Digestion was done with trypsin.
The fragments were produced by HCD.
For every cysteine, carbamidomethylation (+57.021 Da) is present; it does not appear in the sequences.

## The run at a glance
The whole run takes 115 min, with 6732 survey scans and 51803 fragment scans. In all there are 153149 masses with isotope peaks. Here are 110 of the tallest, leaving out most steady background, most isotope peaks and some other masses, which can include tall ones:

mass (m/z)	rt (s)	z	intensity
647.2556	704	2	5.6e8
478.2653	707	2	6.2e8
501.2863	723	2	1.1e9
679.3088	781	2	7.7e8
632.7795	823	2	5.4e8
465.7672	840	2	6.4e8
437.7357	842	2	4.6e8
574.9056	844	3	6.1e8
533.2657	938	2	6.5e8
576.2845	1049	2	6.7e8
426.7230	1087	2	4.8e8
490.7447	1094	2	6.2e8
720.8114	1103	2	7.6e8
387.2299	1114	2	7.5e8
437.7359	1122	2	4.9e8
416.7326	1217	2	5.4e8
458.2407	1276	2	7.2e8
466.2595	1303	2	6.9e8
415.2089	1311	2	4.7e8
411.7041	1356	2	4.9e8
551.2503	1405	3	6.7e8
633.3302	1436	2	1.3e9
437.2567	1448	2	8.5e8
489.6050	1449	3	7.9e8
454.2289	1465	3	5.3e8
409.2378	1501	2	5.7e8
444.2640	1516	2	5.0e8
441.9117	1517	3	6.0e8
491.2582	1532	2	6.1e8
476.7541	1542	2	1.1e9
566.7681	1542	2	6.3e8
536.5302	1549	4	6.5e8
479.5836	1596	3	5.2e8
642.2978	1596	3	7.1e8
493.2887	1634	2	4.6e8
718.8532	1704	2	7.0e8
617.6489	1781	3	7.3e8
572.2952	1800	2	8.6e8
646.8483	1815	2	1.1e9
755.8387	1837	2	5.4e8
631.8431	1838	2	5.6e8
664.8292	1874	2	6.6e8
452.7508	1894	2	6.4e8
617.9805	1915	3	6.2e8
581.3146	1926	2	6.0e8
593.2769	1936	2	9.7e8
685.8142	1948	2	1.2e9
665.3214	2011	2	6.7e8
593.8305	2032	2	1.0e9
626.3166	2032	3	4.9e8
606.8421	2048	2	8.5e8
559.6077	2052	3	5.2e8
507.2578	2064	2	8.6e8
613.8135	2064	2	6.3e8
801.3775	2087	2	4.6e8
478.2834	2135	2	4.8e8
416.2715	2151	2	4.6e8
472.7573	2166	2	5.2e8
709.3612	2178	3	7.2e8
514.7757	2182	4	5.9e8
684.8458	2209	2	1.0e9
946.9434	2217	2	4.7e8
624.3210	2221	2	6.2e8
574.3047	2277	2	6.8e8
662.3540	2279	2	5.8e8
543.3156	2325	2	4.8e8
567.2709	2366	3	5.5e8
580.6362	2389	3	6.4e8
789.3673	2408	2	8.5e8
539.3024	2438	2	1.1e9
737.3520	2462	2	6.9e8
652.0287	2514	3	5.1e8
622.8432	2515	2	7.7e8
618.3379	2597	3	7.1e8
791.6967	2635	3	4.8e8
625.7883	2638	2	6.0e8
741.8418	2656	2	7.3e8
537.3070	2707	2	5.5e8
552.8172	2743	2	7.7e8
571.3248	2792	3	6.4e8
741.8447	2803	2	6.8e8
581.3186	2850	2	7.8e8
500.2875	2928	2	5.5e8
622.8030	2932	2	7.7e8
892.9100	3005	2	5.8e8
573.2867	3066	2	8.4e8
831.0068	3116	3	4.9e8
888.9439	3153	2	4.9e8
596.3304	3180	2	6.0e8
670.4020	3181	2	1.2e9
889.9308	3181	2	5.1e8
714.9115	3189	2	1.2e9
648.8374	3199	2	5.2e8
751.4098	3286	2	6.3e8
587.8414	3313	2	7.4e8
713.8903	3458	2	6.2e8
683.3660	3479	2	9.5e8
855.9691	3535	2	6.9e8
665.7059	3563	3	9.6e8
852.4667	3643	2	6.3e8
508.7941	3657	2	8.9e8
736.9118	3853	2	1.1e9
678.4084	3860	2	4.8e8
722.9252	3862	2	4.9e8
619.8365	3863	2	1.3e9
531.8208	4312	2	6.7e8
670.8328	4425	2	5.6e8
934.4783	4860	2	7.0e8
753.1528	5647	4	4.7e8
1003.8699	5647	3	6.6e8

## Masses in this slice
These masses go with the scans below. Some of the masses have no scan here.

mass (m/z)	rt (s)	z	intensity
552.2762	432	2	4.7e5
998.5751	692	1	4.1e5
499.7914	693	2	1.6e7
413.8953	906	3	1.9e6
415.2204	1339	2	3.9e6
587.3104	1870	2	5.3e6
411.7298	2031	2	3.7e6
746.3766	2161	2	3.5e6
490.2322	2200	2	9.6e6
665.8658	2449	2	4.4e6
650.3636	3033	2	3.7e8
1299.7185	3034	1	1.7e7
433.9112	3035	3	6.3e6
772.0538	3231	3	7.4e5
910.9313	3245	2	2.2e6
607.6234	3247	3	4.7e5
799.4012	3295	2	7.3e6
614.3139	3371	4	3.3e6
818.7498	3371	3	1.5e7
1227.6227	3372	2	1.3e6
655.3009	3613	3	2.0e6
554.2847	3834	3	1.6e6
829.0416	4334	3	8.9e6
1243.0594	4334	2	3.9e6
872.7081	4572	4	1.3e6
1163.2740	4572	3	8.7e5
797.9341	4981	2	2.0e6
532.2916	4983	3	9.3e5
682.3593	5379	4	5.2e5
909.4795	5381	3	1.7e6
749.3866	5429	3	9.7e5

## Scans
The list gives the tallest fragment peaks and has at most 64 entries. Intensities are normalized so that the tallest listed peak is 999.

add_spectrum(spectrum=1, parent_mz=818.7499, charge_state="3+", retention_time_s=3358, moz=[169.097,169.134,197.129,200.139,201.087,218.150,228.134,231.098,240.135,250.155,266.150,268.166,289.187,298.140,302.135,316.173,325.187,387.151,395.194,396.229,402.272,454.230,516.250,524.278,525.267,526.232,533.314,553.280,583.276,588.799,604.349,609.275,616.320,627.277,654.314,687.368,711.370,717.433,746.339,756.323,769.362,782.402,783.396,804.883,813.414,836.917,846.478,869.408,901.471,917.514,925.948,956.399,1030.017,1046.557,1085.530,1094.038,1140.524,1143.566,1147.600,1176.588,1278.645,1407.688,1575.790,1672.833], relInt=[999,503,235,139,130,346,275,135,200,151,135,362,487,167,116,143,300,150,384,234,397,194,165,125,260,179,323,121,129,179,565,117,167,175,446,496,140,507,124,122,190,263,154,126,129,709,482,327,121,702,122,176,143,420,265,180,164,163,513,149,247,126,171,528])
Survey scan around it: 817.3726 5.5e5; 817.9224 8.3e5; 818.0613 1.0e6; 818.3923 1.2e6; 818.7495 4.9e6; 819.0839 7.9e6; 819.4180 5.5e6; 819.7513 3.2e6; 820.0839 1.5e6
Putative peptide: APVQEEKPPAEMTEAEIAMLAAK 99%
Annotated peaks: y2 218.150; y3 289.187; y4 402.272; y5 533.314; y6 604.349; y7 717.433; y8 846.478; y9 917.514; y10 1046.557; y11 1147.600; y12 1278.645; y13 1407.688; y15 1575.790; y16 1672.833; y16 2+ 836.917; y19 2+ 1030.017; y20 2+ 1094.038; y21 2+ 1143.566; b2 169.097; b3 268.166; b4 396.229; b5 525.267; b6 654.314; b7 782.402; b10 2+ 524.278; b11 1176.588; b11 2+ 588.799; b14 2+ 769.362; b15 2+ 804.883; b16 2+ 869.408; b17 2+ 925.948; y2-H2O 200.139; y20-NH3 2+ 1085.530; b3-H2O 250.155; internal PV-CO 169.134; internal PV 197.129; internal AE 201.087; internal VQ 228.134; internal TE 231.098; internal PPA 266.150; internal PAE 298.140; internal TEA 302.135; internal PVQ 325.187; internal QEE 387.151; internal PPAE 395.194; internal PVQE 454.230; internal PPAEM 526.232; internal PVQEE 583.276; internal PPAEMT 627.277; internal PVQEEK 711.370

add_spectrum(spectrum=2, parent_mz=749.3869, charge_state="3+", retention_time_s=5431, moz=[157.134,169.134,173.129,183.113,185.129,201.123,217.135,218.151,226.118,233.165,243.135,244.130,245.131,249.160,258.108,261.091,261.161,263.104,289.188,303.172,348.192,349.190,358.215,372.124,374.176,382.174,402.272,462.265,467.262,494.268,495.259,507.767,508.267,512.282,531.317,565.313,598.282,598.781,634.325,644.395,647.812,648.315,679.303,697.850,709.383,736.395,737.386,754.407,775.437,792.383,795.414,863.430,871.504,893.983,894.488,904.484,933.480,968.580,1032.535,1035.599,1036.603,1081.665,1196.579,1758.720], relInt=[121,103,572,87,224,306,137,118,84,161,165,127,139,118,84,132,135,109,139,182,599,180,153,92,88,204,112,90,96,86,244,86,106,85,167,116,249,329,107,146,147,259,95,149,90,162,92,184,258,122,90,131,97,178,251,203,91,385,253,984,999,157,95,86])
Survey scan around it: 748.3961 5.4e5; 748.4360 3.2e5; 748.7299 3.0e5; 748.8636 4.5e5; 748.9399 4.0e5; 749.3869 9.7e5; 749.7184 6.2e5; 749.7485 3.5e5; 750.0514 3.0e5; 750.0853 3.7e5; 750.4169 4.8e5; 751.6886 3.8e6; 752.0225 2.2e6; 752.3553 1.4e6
Putative peptide: QVGGGLLEMESIQEMLELAAK 99%
Annotated peaks: y2 218.151; y3 289.188; y4 402.272; y5 531.317; y6 644.395; y7 775.437; y8 904.484; y9 1032.535; b6 512.282; b8 754.407; y2-NH3 201.123; y9-H2O 2+ 507.767; y9-NH3 2+ 508.267; b5-NH3 382.174; b6-H2O 494.268; b6-NH3 495.259; b8-H2O 736.395; b8-NH3 737.386; b12-H2O 1196.579; internal LEM 374.176

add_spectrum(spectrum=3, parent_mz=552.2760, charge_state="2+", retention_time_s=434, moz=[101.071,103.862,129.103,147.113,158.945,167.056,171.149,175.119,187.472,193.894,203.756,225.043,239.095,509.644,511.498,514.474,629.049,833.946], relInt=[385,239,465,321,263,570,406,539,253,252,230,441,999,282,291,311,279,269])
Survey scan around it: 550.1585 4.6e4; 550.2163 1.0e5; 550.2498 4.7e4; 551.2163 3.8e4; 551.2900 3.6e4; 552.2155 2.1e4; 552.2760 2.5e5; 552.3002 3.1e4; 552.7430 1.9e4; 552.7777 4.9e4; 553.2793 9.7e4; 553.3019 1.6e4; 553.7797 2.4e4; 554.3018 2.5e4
Putative peptide: no reliable match

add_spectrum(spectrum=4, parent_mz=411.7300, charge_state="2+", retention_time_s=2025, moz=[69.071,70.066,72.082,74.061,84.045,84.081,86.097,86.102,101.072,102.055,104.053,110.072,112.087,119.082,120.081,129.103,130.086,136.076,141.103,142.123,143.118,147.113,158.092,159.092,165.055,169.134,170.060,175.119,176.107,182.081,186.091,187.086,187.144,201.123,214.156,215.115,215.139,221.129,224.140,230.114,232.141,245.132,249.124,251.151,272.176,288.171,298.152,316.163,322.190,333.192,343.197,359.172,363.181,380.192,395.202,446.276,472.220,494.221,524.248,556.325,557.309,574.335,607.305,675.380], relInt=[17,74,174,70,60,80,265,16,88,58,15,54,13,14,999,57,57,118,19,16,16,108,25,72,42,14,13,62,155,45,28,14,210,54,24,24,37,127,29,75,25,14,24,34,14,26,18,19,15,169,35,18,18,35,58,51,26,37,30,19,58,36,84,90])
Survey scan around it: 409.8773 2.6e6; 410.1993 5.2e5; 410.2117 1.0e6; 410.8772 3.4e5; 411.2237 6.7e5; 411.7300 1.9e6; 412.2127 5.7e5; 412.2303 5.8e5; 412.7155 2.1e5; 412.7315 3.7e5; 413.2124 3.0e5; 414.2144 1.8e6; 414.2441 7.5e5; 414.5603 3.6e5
Putative peptide: no confident match

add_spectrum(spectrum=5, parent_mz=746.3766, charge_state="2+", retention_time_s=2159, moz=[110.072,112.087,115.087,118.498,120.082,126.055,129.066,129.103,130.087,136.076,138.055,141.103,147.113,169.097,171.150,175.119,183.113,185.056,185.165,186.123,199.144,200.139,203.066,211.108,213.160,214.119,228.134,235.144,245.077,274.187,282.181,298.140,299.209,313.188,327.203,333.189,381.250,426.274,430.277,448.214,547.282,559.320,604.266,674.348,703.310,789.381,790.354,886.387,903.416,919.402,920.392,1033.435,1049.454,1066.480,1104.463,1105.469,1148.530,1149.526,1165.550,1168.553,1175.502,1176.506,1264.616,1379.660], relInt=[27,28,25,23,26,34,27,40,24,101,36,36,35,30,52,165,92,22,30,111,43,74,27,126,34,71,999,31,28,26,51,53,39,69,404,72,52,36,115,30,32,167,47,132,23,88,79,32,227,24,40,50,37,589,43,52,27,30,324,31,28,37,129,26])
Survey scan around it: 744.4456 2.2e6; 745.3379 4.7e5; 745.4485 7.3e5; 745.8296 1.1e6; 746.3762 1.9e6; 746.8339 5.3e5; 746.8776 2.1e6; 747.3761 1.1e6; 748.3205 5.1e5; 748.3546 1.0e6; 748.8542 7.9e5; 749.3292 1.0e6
Putative peptide: INVVYNDDEGVVR 99%
Annotated peaks: y1 175.119; y2 274.187; y4 430.277; y5 559.320; y6 674.348; y7 789.381; y8 903.416; y9 1066.480; y10 1165.550; y11 1264.616; b2 228.134; b3 327.203; b4 426.274; y8-NH3 886.387; y9-NH3 1049.454; y10-NH3 1148.530; b2-NH3 211.108; a2 200.139; a3 299.209; internal VV-CO 171.150; internal NV-CO 186.123; internal VV 199.144; internal NV 214.119; internal DE 245.077; internal NVV 313.188; Imm-R-NH3 112.087; Imm-Y 136.076; y10-NH3 iso1 1149.526

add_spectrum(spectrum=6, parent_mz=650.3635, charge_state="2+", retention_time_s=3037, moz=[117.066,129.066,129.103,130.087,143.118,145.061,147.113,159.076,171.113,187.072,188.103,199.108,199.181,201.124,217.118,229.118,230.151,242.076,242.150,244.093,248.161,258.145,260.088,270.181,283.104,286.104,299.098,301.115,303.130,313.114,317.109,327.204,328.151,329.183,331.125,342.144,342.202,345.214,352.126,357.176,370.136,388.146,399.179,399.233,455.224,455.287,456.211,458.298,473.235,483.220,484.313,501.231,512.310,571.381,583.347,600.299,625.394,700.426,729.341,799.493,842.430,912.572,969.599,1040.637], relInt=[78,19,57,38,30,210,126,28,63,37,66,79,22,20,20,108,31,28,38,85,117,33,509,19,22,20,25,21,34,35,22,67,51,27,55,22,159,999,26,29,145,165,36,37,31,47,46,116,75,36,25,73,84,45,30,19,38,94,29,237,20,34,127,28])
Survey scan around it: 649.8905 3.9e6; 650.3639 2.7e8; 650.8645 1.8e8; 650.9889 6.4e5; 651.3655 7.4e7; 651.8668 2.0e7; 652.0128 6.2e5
Putative peptide: SGDAGIVELIPTK 99%
Annotated peaks: y1 147.113; y2 248.161; y3 345.214; y4 458.298; y5 571.381; y6 700.426; y7 799.493; y8 912.572; y9 969.599; y10 1040.637; b2 145.061; b3 260.088; b4 331.125; b5 388.146; b6 501.231; b7 600.299; b8 729.341; b9 842.430; y1-H2O 129.103; y1-NH3 130.087; y2-H2O 230.151; y3-H2O 327.204; y6-NH3 2+ 342.202; y10-NH3 2+ 512.310; b3-H2O 242.076; b4-H2O 313.114; b5-H2O 370.136; b6-H2O 483.220; a2 117.066; a4 303.130; a6 473.235; internal AG 129.066; internal GI-CO 143.118; internal DA-CO 159.076; internal GI 171.113; internal DA 187.072; internal PT 199.108; internal VE-CO 201.124; internal VE 229.118; internal AGI 242.150; internal GDA 244.093; internal GIV 270.181; internal GDAG 301.115; internal DAGI 357.176; internal IVEL 455.287

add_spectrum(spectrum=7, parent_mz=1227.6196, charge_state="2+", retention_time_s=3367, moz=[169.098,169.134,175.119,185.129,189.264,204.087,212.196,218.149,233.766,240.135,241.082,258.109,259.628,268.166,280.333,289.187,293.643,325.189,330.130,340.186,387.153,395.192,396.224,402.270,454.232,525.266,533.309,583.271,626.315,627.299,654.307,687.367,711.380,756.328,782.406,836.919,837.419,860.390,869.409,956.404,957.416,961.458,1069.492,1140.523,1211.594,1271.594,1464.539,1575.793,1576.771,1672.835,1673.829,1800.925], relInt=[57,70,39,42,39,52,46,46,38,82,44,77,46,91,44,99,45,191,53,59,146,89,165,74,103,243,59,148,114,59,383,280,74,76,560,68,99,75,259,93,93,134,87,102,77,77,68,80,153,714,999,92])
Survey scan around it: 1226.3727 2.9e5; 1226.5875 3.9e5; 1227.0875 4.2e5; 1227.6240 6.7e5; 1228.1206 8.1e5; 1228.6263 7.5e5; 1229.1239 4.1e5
The same neutral mass as scan 1, at another charge and at about the same time. Shared peaks include scan 1's b16 2+, y2, y3, y4, y5, y15, y16 and y16 2+.
Putative peptide: APVQEEKPPAEMTEAEIAMLAAK 99%
Annotated peaks: y2 218.149; y3 289.187; y4 402.270; y5 533.309; y15 1575.793; y16 1672.835; y16 2+ 836.919; y17 1800.925; b2 169.098; b3 268.166; b4 396.224; b5 525.266; b6 654.307; b7 782.406; b16 2+ 869.409; b18 2+ 961.458; b16-H2O 2+ 860.390; a6 626.315; internal IA 185.129; internal QE 258.109; internal PVQ 325.189; internal EAE 330.130; internal QEE 387.153; internal PPAE 395.192; internal PVQE 454.232; internal PVQEE 583.271; y16 2+ iso1 837.419; y16 iso1 1673.829

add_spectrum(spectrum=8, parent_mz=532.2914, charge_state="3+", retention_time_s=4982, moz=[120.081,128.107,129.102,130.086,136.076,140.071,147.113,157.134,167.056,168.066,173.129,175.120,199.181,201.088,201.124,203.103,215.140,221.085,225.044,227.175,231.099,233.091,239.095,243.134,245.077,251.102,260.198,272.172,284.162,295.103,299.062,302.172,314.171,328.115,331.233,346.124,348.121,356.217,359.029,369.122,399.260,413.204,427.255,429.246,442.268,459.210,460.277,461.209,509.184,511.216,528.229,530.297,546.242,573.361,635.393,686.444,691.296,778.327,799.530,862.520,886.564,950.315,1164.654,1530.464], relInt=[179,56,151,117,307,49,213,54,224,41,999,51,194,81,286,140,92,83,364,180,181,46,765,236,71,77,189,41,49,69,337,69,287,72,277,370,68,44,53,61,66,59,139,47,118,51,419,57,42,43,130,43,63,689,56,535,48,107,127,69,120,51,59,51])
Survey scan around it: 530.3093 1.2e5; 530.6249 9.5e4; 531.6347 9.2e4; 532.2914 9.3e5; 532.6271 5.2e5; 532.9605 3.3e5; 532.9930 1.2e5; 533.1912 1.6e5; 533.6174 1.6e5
Putative peptide: SLTEDYSLILEALK 99%
Annotated peaks: y1 147.113; y2 260.198; y3 331.233; y4 460.277; y5 573.361; y6 686.444; y7 799.530; y8 886.564; y10 1164.654; b2 201.124; b3 302.172; b5 546.242; y1-H2O 129.102; y1-NH3 130.086; y4-H2O 442.268; b3-H2O 284.162; b4-H2O 413.204; b5-H2O 528.229; b6-H2O 691.296; b7-H2O 778.327; a2 173.129; internal LI-CO 199.181; internal EA 201.088; internal TE-CO 203.103; internal LT 215.140; internal LI 227.175; internal TE 231.099; internal YS-H2O 233.091; internal LE 243.134; internal ED 245.077; internal YS 251.102; internal LEA 314.171; internal TED-H2O 328.115; internal TED 346.124; internal ILE 356.217; internal ILEA 427.255; internal LTED 459.210; Imm-Y 136.076

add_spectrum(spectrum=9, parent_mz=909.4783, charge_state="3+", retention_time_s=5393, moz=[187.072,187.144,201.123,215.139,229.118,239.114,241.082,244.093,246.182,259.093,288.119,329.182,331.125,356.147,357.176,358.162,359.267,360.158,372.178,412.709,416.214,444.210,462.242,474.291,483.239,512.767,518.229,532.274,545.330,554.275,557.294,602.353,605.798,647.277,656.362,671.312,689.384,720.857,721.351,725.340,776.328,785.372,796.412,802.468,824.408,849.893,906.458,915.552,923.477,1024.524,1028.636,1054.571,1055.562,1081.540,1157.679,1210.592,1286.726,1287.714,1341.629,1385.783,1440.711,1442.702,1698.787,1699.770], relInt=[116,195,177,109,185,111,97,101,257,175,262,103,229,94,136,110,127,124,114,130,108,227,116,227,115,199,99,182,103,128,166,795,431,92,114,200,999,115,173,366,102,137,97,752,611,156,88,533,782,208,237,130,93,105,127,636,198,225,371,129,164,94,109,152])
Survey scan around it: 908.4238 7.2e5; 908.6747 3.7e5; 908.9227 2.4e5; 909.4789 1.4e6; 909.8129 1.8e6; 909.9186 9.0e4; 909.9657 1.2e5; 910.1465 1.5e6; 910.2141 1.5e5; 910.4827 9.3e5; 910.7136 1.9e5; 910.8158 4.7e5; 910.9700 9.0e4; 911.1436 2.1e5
Putative peptide: HTIMAGNVVTGEMVEELILSGADIVK 99%
Annotated peaks: y2 246.182; y3 359.267; y4 474.291; y5 545.330; y6 602.353; y7 689.384; y8 802.468; y9 915.552; y10 1028.636; y11 1157.679; y12 1286.726; y13 1385.783; b2 239.114; b4 483.239; b5 554.275; b7 725.340; b8 824.408; b8 2+ 412.709; b9 923.477; b9 2+ 462.242; b10 1024.524; b10 2+ 512.767; b11 1081.540; b12 1210.592; b12 2+ 605.798; b13 1341.629; b13 2+ 671.312; b14 1440.711; b14 2+ 720.857; b15 2+ 785.372; b16 1698.787; b16 2+ 849.893; b9-NH3 906.458; b11-H2O 2+ 532.274; a8 796.412; internal GE 187.072; internal TI-CO 187.144; internal VT 201.123; internal TI 215.139; internal VE 229.118; internal EE-H2O 241.082; internal GAD 244.093; internal EE 259.093; internal TGE 288.119; internal LSGA 329.182; internal SGAD 331.125; internal GADI 357.176; internal VEE 358.162; internal EMV 360.158; internal EEL 372.178

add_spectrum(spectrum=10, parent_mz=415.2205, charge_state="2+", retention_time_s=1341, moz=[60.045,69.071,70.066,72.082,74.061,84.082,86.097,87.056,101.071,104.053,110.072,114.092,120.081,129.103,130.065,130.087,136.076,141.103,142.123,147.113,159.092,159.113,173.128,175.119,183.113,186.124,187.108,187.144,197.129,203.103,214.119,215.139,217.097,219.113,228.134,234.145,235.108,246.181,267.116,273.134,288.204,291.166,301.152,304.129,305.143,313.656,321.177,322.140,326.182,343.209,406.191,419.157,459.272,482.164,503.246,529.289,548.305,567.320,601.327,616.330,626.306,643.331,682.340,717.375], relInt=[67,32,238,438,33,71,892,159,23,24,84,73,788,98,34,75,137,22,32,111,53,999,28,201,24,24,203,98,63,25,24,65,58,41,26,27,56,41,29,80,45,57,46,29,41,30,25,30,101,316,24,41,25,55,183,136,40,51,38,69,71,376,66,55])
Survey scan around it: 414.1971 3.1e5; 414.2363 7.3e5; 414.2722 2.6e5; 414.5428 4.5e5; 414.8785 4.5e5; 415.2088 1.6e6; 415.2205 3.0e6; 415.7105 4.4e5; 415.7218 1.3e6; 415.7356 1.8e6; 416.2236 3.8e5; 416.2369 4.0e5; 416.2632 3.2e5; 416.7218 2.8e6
Putative peptide: SVNWPAR 98%
Annotated peaks: y1 175.119; y3 343.209; y4 529.289; y5 643.331; b2 187.108; b3 301.152; y3-NH3 326.182; y5-NH3 626.306; y5-NH3 2+ 313.656; a1 60.045; a2 159.113; internal VN-CO 186.124; internal VN 214.119; Imm-P 70.066; Imm-V 72.082; Imm-N 87.056; Imm-W 159.092

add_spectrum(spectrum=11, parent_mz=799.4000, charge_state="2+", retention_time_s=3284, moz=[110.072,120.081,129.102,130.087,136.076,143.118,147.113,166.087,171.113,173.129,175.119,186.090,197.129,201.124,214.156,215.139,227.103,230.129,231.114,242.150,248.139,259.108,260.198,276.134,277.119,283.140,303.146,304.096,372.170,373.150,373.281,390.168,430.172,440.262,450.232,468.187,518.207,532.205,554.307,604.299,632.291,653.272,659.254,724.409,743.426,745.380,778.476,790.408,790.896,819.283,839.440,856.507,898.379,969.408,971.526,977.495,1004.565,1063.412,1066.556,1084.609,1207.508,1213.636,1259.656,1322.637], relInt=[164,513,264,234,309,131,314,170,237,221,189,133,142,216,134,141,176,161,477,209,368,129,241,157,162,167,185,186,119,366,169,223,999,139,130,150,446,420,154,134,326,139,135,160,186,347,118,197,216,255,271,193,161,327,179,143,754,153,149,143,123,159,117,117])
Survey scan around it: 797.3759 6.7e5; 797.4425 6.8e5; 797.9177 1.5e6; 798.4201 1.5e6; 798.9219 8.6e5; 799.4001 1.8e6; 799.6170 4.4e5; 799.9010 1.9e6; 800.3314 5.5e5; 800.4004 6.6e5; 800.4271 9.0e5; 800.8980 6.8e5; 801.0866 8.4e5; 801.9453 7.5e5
Putative peptide: QFNGM(ox)PEYELLIK 99%
Annotated peaks: y1 147.113; y2 260.198; y3 373.281; y6 778.476; y8 1004.565; b2 276.134; y1-H2O 129.102; y1-NH3 130.087; b2-NH3 259.108; b3-H2O 372.170; b3-NH3 373.150; b4-NH3 430.172; b10-H2O 1207.508; a2 248.139; internal PEY 390.168; internal PEYEL 632.291; internal PEYELL 745.380; Imm-F 120.081; Imm-Y 136.076
Likely also present: DMGLNVAMMADSTSR (2+, m/z 799.85): y1 175.119; b3 304.096; y4 450.232; y8 898.379; y9 969.408

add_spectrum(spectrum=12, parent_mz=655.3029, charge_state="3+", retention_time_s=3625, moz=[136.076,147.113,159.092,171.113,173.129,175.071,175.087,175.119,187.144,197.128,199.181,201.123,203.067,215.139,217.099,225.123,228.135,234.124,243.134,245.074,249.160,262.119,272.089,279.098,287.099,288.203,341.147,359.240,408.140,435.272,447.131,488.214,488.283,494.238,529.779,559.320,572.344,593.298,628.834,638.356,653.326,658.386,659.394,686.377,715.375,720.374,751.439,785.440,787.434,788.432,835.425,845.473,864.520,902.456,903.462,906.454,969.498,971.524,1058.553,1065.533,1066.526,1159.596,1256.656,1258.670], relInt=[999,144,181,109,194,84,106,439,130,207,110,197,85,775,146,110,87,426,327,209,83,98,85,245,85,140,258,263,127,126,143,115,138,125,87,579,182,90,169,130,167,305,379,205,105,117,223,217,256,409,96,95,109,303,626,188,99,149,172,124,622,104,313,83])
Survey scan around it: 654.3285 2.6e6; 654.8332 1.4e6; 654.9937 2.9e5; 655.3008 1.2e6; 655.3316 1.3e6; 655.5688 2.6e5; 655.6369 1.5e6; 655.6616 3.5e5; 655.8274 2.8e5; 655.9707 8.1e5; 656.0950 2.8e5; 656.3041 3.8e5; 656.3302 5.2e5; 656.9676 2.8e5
Putative peptide: NFDGNCPTSWVNHFIR 99%
Annotated peaks: y1 175.119; y2 288.203; y3 435.272; y5 686.377; y6 785.440; y7 971.524; y8 1058.553; y8 2+ 529.779; y9 1159.596; y10 1256.656; y10 2+ 628.834; b2 262.119; a2 234.124; internal DGN 287.099; internal DGNC 447.131; Imm-W 159.092

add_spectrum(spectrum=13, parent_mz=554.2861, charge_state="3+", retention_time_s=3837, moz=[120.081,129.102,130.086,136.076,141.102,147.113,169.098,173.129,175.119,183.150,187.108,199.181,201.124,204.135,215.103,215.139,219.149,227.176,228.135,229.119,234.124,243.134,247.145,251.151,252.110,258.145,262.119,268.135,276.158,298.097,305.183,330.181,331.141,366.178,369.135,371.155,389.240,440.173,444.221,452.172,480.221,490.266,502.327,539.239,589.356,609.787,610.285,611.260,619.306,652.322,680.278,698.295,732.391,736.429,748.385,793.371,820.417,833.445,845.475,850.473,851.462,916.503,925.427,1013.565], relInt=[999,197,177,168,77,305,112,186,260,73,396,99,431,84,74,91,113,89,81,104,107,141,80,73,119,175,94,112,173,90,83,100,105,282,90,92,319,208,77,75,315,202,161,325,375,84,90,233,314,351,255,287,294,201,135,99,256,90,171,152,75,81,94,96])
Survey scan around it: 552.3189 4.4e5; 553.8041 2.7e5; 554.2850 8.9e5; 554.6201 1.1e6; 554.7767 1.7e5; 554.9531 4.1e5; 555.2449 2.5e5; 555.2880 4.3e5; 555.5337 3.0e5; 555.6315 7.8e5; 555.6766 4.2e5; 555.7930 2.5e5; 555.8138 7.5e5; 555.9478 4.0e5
Putative peptide: DLHNMSLNFSILEK 99%
Annotated peaks: y1 147.113; y2 276.158; y3 389.240; y4 502.327; y5 589.356; y6 736.429; y7 850.473; b2 229.119; b3 366.178; b4 480.221; b5 611.260; b6 698.295; b8 925.427; y1-H2O 129.102; y1-NH3 130.086; y2-H2O 258.145; y7-NH3 833.445; b6-H2O 680.278; b7-H2O 793.371; a2 201.124; internal IL-CO 199.181; internal LE-CO 215.139; internal IL 227.176; internal LN 228.135; internal NF-CO 234.124; internal LE 243.134; internal LH 251.151; internal HN 252.110; internal NF 262.119; Imm-F 120.081

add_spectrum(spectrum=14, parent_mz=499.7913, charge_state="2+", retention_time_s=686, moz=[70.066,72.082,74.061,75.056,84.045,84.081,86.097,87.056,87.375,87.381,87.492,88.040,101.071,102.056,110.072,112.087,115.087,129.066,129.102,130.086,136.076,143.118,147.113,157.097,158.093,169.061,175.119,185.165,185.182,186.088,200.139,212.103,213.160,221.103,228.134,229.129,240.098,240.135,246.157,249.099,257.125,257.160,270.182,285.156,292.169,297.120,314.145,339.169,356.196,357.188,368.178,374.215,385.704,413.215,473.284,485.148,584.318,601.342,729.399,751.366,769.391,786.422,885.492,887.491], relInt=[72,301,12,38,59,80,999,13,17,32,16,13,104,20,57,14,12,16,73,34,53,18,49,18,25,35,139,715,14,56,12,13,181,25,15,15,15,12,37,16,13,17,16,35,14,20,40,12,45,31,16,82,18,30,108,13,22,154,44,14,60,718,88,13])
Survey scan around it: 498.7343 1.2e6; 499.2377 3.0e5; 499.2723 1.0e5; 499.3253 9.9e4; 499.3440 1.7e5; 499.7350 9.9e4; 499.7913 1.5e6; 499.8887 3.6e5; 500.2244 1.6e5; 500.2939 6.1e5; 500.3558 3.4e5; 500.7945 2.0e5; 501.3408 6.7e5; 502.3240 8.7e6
Putative peptide: IVGQQVQAR 99%
Annotated peaks: y1 175.119; y2 246.157; y3 374.215; y4 473.284; y5 601.342; y6 729.399; y7 786.422; y8 885.492; b2 213.160; b3 270.182; y1-NH3 158.093; y2-NH3 229.129; y3-NH3 357.188; y5-NH3 584.318; y7-NH3 769.391; a2 185.165; internal VG-CO 129.102; internal VG 157.097; internal GQ 186.088; internal QV-CO 200.139; internal QV 228.134; internal QQ 257.125; internal VGQ 285.156; internal GQQ 314.145; internal QQV 356.196; internal VGQQ 413.215; Imm-V 72.082; Imm-Q-NH3 84.045; Imm-L/I 86.097; Imm-Q 101.071; Imm-R-NH3 112.087

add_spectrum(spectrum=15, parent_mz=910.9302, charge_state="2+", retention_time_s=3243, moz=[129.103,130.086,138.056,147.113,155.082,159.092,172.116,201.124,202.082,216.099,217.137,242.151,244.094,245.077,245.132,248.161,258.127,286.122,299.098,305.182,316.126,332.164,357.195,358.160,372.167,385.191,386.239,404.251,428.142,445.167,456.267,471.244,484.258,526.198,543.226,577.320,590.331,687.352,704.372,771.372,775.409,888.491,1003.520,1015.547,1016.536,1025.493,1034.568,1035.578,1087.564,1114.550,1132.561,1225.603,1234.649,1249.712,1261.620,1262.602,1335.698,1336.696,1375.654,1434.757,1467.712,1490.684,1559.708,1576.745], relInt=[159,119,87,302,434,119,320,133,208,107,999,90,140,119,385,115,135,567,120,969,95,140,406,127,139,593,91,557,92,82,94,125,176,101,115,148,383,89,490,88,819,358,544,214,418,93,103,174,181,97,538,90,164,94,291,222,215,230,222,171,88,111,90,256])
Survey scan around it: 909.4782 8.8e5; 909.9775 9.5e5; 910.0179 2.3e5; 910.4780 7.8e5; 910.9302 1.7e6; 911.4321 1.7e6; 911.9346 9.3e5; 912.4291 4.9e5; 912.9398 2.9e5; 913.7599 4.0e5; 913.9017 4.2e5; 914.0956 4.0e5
Putative peptide: MLSNNEEDIANWVGTK 99%
Annotated peaks: y1 147.113; y2 248.161; y3 305.182; y4 404.251; y5 590.331; y6 704.372; y7 775.409; y8 888.491; y9 1003.520; y10 1132.561; y12 1375.654; b2 245.132; b3 332.164; y1-H2O 129.103; y1-NH3 130.086; y4-H2O 386.239; y6-NH3 687.352; y10-H2O 1114.550; y14-NH3 1559.708; b5-NH3 543.226; a2 217.137; internal LS 201.124; internal SN 202.082; internal NE-CO 216.099; internal NE 244.094; internal ED 245.077; internal SNN 316.126; internal EDI 358.160; internal ANW 372.167; internal SNNE 445.167; Imm-W 159.092

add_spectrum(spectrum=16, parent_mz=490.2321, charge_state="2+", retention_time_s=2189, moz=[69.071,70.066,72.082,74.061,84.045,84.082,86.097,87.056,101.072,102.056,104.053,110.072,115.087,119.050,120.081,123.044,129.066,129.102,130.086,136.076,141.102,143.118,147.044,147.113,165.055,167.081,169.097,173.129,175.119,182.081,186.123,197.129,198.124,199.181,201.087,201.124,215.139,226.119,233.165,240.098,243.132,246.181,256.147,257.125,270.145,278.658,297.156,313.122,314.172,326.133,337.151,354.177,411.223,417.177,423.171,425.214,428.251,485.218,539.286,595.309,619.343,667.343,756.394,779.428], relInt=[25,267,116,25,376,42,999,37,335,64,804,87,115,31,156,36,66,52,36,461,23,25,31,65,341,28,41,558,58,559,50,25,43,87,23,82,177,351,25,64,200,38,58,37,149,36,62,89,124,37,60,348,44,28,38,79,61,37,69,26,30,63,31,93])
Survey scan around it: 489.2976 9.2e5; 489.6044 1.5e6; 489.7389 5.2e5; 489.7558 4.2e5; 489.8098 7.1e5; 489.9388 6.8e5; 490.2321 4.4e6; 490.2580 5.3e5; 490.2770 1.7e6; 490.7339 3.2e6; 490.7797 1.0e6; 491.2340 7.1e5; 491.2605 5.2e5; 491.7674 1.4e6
Putative peptide: LEAPQQMY 98%
Annotated peaks: y1 182.081; y2 313.122; b2 243.132; b3 314.172; b4 411.223; b5 539.286; b6 667.343; y3-H2O 423.171; a2 215.139; internal AP-CO 141.102; internal AP 169.097; internal PQ-CO 198.124; internal EA 201.087; internal PQ 226.119; internal QQ 257.125; internal APQ 297.156; internal PQQ 354.177; internal APQQ 425.214; internal PQQM 485.218; Imm-P 70.066; Imm-E-H2O 84.045; Imm-L/I 86.097; Imm-Q 101.072; Imm-E 102.056; Imm-M 104.053; Imm-Y 136.076

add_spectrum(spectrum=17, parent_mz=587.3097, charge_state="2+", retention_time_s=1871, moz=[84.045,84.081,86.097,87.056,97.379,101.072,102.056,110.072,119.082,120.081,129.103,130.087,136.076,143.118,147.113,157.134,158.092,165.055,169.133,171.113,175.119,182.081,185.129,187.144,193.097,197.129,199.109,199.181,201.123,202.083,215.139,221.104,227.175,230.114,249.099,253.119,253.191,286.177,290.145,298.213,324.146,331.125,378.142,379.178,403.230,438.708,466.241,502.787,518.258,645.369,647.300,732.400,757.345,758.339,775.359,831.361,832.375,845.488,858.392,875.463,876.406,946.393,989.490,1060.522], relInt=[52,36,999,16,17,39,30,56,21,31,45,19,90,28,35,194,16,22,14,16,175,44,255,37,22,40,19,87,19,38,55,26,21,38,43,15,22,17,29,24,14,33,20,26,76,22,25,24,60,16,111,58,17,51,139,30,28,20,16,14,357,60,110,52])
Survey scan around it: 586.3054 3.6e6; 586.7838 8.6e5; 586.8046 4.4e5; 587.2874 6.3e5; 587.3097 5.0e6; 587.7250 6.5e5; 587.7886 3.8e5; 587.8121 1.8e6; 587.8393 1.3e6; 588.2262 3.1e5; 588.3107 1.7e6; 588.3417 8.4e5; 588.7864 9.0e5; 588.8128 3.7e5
Putative peptide: LAITQEDIDR 99%
Annotated peaks: y1 175.119; y2 290.145; y3 403.230; y4 518.258; y5 647.300; y6 775.359; y7 876.406; y7 2+ 438.708; y8 989.490; y9 1060.522; b2 185.129; b3 298.213; y1-NH3 158.092; y6-H2O 757.345; y6-NH3 758.339; y6-H2O 2+ 379.178; y7-H2O 858.392; a2 157.134; internal IT-CO 187.144; internal IT-H2O 197.129; internal IT 215.139; internal TQ 230.114; internal AIT 286.177; Imm-E-H2O 84.045; Imm-L/I 86.097; Imm-Q 101.072; Imm-E 102.056

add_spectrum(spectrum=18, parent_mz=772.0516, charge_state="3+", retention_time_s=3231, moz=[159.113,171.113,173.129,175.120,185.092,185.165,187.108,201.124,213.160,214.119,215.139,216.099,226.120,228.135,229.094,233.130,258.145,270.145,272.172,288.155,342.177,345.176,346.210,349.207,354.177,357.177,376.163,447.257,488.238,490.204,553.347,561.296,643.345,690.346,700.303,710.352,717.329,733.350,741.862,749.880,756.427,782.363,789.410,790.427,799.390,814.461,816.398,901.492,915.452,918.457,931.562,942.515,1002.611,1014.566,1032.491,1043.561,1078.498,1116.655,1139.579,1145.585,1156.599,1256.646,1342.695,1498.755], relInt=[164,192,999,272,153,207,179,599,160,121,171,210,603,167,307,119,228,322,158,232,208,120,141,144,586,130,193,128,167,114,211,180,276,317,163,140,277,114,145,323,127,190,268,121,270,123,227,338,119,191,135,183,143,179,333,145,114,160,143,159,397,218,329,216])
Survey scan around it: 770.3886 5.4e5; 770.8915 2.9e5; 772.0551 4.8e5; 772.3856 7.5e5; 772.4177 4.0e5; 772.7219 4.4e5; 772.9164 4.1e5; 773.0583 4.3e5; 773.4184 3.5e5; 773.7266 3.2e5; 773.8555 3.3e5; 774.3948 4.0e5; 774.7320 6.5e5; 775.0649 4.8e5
Putative peptide: NNFNNIVPQQLNEVENTAQK 99%
Annotated peaks: y3 346.210; y4 447.257; y5 561.296; y6 690.346; y7 789.410; y8 918.457; y9 1032.491; y10 1145.585; y13 1498.755; y13 2+ 749.880; b2 229.094; b3 376.163; b4 490.204; b6 717.329; b7 816.398; y2-NH3 258.145; b6-NH3 700.303; internal NNI 342.177; internal PQQ 354.177; internal LNE 357.177; internal PQQLNE 710.352

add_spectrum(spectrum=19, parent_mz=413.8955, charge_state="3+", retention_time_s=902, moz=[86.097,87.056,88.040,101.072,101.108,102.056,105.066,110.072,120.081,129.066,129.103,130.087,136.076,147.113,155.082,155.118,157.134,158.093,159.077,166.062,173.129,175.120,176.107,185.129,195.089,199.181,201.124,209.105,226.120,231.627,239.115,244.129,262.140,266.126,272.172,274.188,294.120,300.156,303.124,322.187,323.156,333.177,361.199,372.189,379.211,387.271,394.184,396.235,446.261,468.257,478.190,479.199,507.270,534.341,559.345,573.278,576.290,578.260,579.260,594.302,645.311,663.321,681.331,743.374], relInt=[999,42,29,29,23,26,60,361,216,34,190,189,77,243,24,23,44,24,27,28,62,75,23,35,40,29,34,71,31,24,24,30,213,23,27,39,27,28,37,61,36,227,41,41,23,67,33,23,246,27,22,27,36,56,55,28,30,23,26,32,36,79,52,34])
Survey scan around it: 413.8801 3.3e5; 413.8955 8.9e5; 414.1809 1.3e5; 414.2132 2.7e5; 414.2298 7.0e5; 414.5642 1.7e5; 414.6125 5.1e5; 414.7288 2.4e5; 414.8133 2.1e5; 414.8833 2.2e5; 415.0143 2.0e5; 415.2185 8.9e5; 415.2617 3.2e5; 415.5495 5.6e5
Putative peptide: IAHGQSSILADK 99%
Annotated peaks: y1 147.113; y2 262.140; y3 333.177; y4 446.261; y5 559.345; b2 185.129; b3 322.187; b4 379.211; b5 507.270; b6 594.302; b7 681.331; y1-H2O 129.103; y1-NH3 130.087; y2-H2O 244.129; b4-H2O 361.199; b6-H2O 576.290; b7-H2O 663.321; a2 157.134; internal SI-CO 173.129; internal HG 195.089; internal SI 201.124; internal AH 209.105; internal AHG 266.126; internal LAD 300.156; internal AHGQ 394.184; Imm-L/I 86.097; Imm-D 88.040; Imm-Q 101.072; Imm-K 101.108; Imm-H 110.072

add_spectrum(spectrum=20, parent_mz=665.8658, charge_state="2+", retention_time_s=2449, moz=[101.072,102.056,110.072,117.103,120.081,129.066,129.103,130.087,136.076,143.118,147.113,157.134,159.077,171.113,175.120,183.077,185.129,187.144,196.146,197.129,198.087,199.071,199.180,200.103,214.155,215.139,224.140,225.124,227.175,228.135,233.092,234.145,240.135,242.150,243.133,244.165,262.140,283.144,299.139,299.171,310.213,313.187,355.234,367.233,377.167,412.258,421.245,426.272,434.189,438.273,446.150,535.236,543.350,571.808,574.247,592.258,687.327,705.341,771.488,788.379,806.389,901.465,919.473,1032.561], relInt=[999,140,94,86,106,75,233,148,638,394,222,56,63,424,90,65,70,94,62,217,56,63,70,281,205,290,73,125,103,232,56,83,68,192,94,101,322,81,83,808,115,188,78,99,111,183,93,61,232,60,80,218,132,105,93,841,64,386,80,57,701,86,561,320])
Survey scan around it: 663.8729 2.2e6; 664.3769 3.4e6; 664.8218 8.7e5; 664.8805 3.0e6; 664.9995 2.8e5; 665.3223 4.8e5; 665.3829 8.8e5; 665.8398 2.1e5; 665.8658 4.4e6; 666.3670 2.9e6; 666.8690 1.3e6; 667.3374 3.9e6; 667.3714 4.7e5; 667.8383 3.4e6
Putative peptide: VAQLLTIGTGDDK 99%
Annotated peaks: y1 147.113; y2 262.140; y3 377.167; y4 434.189; y5 535.236; y6 592.258; y7 705.341; y8 806.389; y9 919.473; y10 1032.561; b2 171.113; b3 299.171; b4 412.258; y1-H2O 129.103; y1-NH3 130.087; y6-H2O 574.247; y7-H2O 687.327; y8-H2O 788.379; y9-H2O 901.465; y11-H2O 2+ 571.808; a2 143.118; internal GT 159.077; internal LT-CO 187.144; internal LT-H2O 197.129; internal LL-CO 199.180; internal AQ 200.103; internal QL-CO 214.155; internal LT 215.139; internal LL 227.175; internal QL 242.150; internal AQL 313.187; internal QLL 355.234; internal AQLL 426.272; Imm-Q 101.072

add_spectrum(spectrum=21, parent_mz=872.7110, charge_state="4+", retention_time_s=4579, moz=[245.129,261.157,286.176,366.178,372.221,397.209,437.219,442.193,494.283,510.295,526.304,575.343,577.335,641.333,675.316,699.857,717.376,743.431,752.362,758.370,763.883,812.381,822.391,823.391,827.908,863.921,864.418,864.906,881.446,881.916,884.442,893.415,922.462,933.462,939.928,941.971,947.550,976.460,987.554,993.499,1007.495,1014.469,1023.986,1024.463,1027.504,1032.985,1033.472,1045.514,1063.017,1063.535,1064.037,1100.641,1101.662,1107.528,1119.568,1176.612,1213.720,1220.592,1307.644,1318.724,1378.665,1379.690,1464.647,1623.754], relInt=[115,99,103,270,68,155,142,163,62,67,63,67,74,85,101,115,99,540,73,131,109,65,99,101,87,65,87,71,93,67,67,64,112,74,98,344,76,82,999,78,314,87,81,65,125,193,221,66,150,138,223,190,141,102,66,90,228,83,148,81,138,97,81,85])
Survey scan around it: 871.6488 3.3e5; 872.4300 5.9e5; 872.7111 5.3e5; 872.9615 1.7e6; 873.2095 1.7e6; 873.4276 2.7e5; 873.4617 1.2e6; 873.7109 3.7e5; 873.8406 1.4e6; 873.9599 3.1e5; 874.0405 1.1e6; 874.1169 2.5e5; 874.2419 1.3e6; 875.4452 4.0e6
Putative peptide: SVVTSQENDDAVQHLPTENPIILPFPAIDLSK 90%
Annotated peaks: y5 575.343; y7 743.431; y7 2+ 372.221; y9 987.554; y9 2+ 494.283; y10 1100.641; y11 1213.720; b3 286.176; b15 1623.754; b15 2+ 812.381; b19 2+ 1032.985; b19-H2O 2+ 1023.986; b19-NH3 2+ 1024.463; internal PAID 397.209; internal PTEN 442.193; internal PAIDL 510.295; internal PFPAI 526.304; internal PFPAID 641.333

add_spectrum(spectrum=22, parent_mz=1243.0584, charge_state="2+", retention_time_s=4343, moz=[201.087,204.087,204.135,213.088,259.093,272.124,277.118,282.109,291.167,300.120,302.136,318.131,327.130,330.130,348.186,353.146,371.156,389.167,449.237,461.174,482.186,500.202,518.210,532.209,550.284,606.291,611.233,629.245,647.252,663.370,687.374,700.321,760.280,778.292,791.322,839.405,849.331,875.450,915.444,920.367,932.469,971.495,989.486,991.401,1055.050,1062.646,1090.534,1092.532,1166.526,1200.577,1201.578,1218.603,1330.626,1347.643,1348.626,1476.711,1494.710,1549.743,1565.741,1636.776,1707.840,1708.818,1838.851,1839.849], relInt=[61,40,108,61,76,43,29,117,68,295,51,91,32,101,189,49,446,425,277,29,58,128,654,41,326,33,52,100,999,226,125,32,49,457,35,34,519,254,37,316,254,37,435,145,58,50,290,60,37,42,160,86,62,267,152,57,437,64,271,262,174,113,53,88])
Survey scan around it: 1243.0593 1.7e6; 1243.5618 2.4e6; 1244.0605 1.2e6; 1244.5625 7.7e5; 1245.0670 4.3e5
Putative peptide: (ac)-SSTAEEMAAAFEQTGGPDLTTGSGK 99%
Annotated peaks: y2 204.135; y3 291.167; y4 348.186; y5 449.237; y6 550.284; y7 663.370; y9 875.450; y10 932.469; y11 989.486; y12 1090.534; y13 1218.603; y14 1347.643; y15 1494.710; y16 1565.741; y17 1636.776; y18 1707.840; y19 1838.851; b3 318.131; b4 389.167; b5 518.210; b6 647.252; b7 778.292; b8 849.331; b9 920.367; b10 991.401; y10-NH3 915.444; y11-H2O 971.495; y13-H2O 1200.577; y13-NH3 1201.578; y14-NH3 1330.626; y15-H2O 1476.711; b3-H2O 300.120; b4-H2O 371.156; b5-H2O 500.202; b6-H2O 629.245; b7-H2O 760.280; internal AE 201.087; internal PD 213.088; internal EE 259.093; internal FE 277.118; internal TAE 302.136; internal GGPD 327.130; internal AEE 330.130; internal AEEM 461.174; y19 iso1 1839.849

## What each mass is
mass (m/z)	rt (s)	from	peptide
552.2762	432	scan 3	no label
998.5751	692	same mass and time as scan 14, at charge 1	IVGQQVQAR
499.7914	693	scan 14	IVGQQVQAR
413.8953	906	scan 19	IAHGQSSILADK
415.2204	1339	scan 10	SVNWPAR
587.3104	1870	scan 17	LAITQEDIDR
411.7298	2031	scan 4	no label
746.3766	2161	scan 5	INVVYNDDEGVVR
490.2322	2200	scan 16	LEAPQQMY
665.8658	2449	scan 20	VAQLLTIGTGDDK
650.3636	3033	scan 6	SGDAGIVELIPTK
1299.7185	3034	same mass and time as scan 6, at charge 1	SGDAGIVELIPTK
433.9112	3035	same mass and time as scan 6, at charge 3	SGDAGIVELIPTK
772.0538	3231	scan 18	NNFNNIVPQQLNEVENTAQK
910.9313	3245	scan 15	MLSNNEEDIANWVGTK
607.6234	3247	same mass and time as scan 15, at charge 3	MLSNNEEDIANWVGTK
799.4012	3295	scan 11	QFNGM(ox)PEYELLIK
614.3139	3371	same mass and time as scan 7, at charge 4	APVQEEKPPAEMTEAEIAMLAAK
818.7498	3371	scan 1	APVQEEKPPAEMTEAEIAMLAAK
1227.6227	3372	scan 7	APVQEEKPPAEMTEAEIAMLAAK
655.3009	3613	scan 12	NFDGNCPTSWVNHFIR
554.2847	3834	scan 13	DLHNMSLNFSILEK
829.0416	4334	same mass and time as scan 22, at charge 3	(ac)-SSTAEEMAAAFEQTGGPDLTTGSGK
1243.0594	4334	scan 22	(ac)-SSTAEEMAAAFEQTGGPDLTTGSGK
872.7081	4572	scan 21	SVVTSQENDDAVQHLPTENPIILPFPAIDLSK
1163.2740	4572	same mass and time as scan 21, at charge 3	SVVTSQENDDAVQHLPTENPIILPFPAIDLSK
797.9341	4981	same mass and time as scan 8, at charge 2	SLTEDYSLILEALK
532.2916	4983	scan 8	SLTEDYSLILEALK
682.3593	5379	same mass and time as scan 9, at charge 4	HTIMAGNVVTGEMVEELILSGADIVK
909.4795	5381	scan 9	HTIMAGNVVTGEMVEELILSGADIVK
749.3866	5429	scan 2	QVGGGLLEMESIQEMLELAAK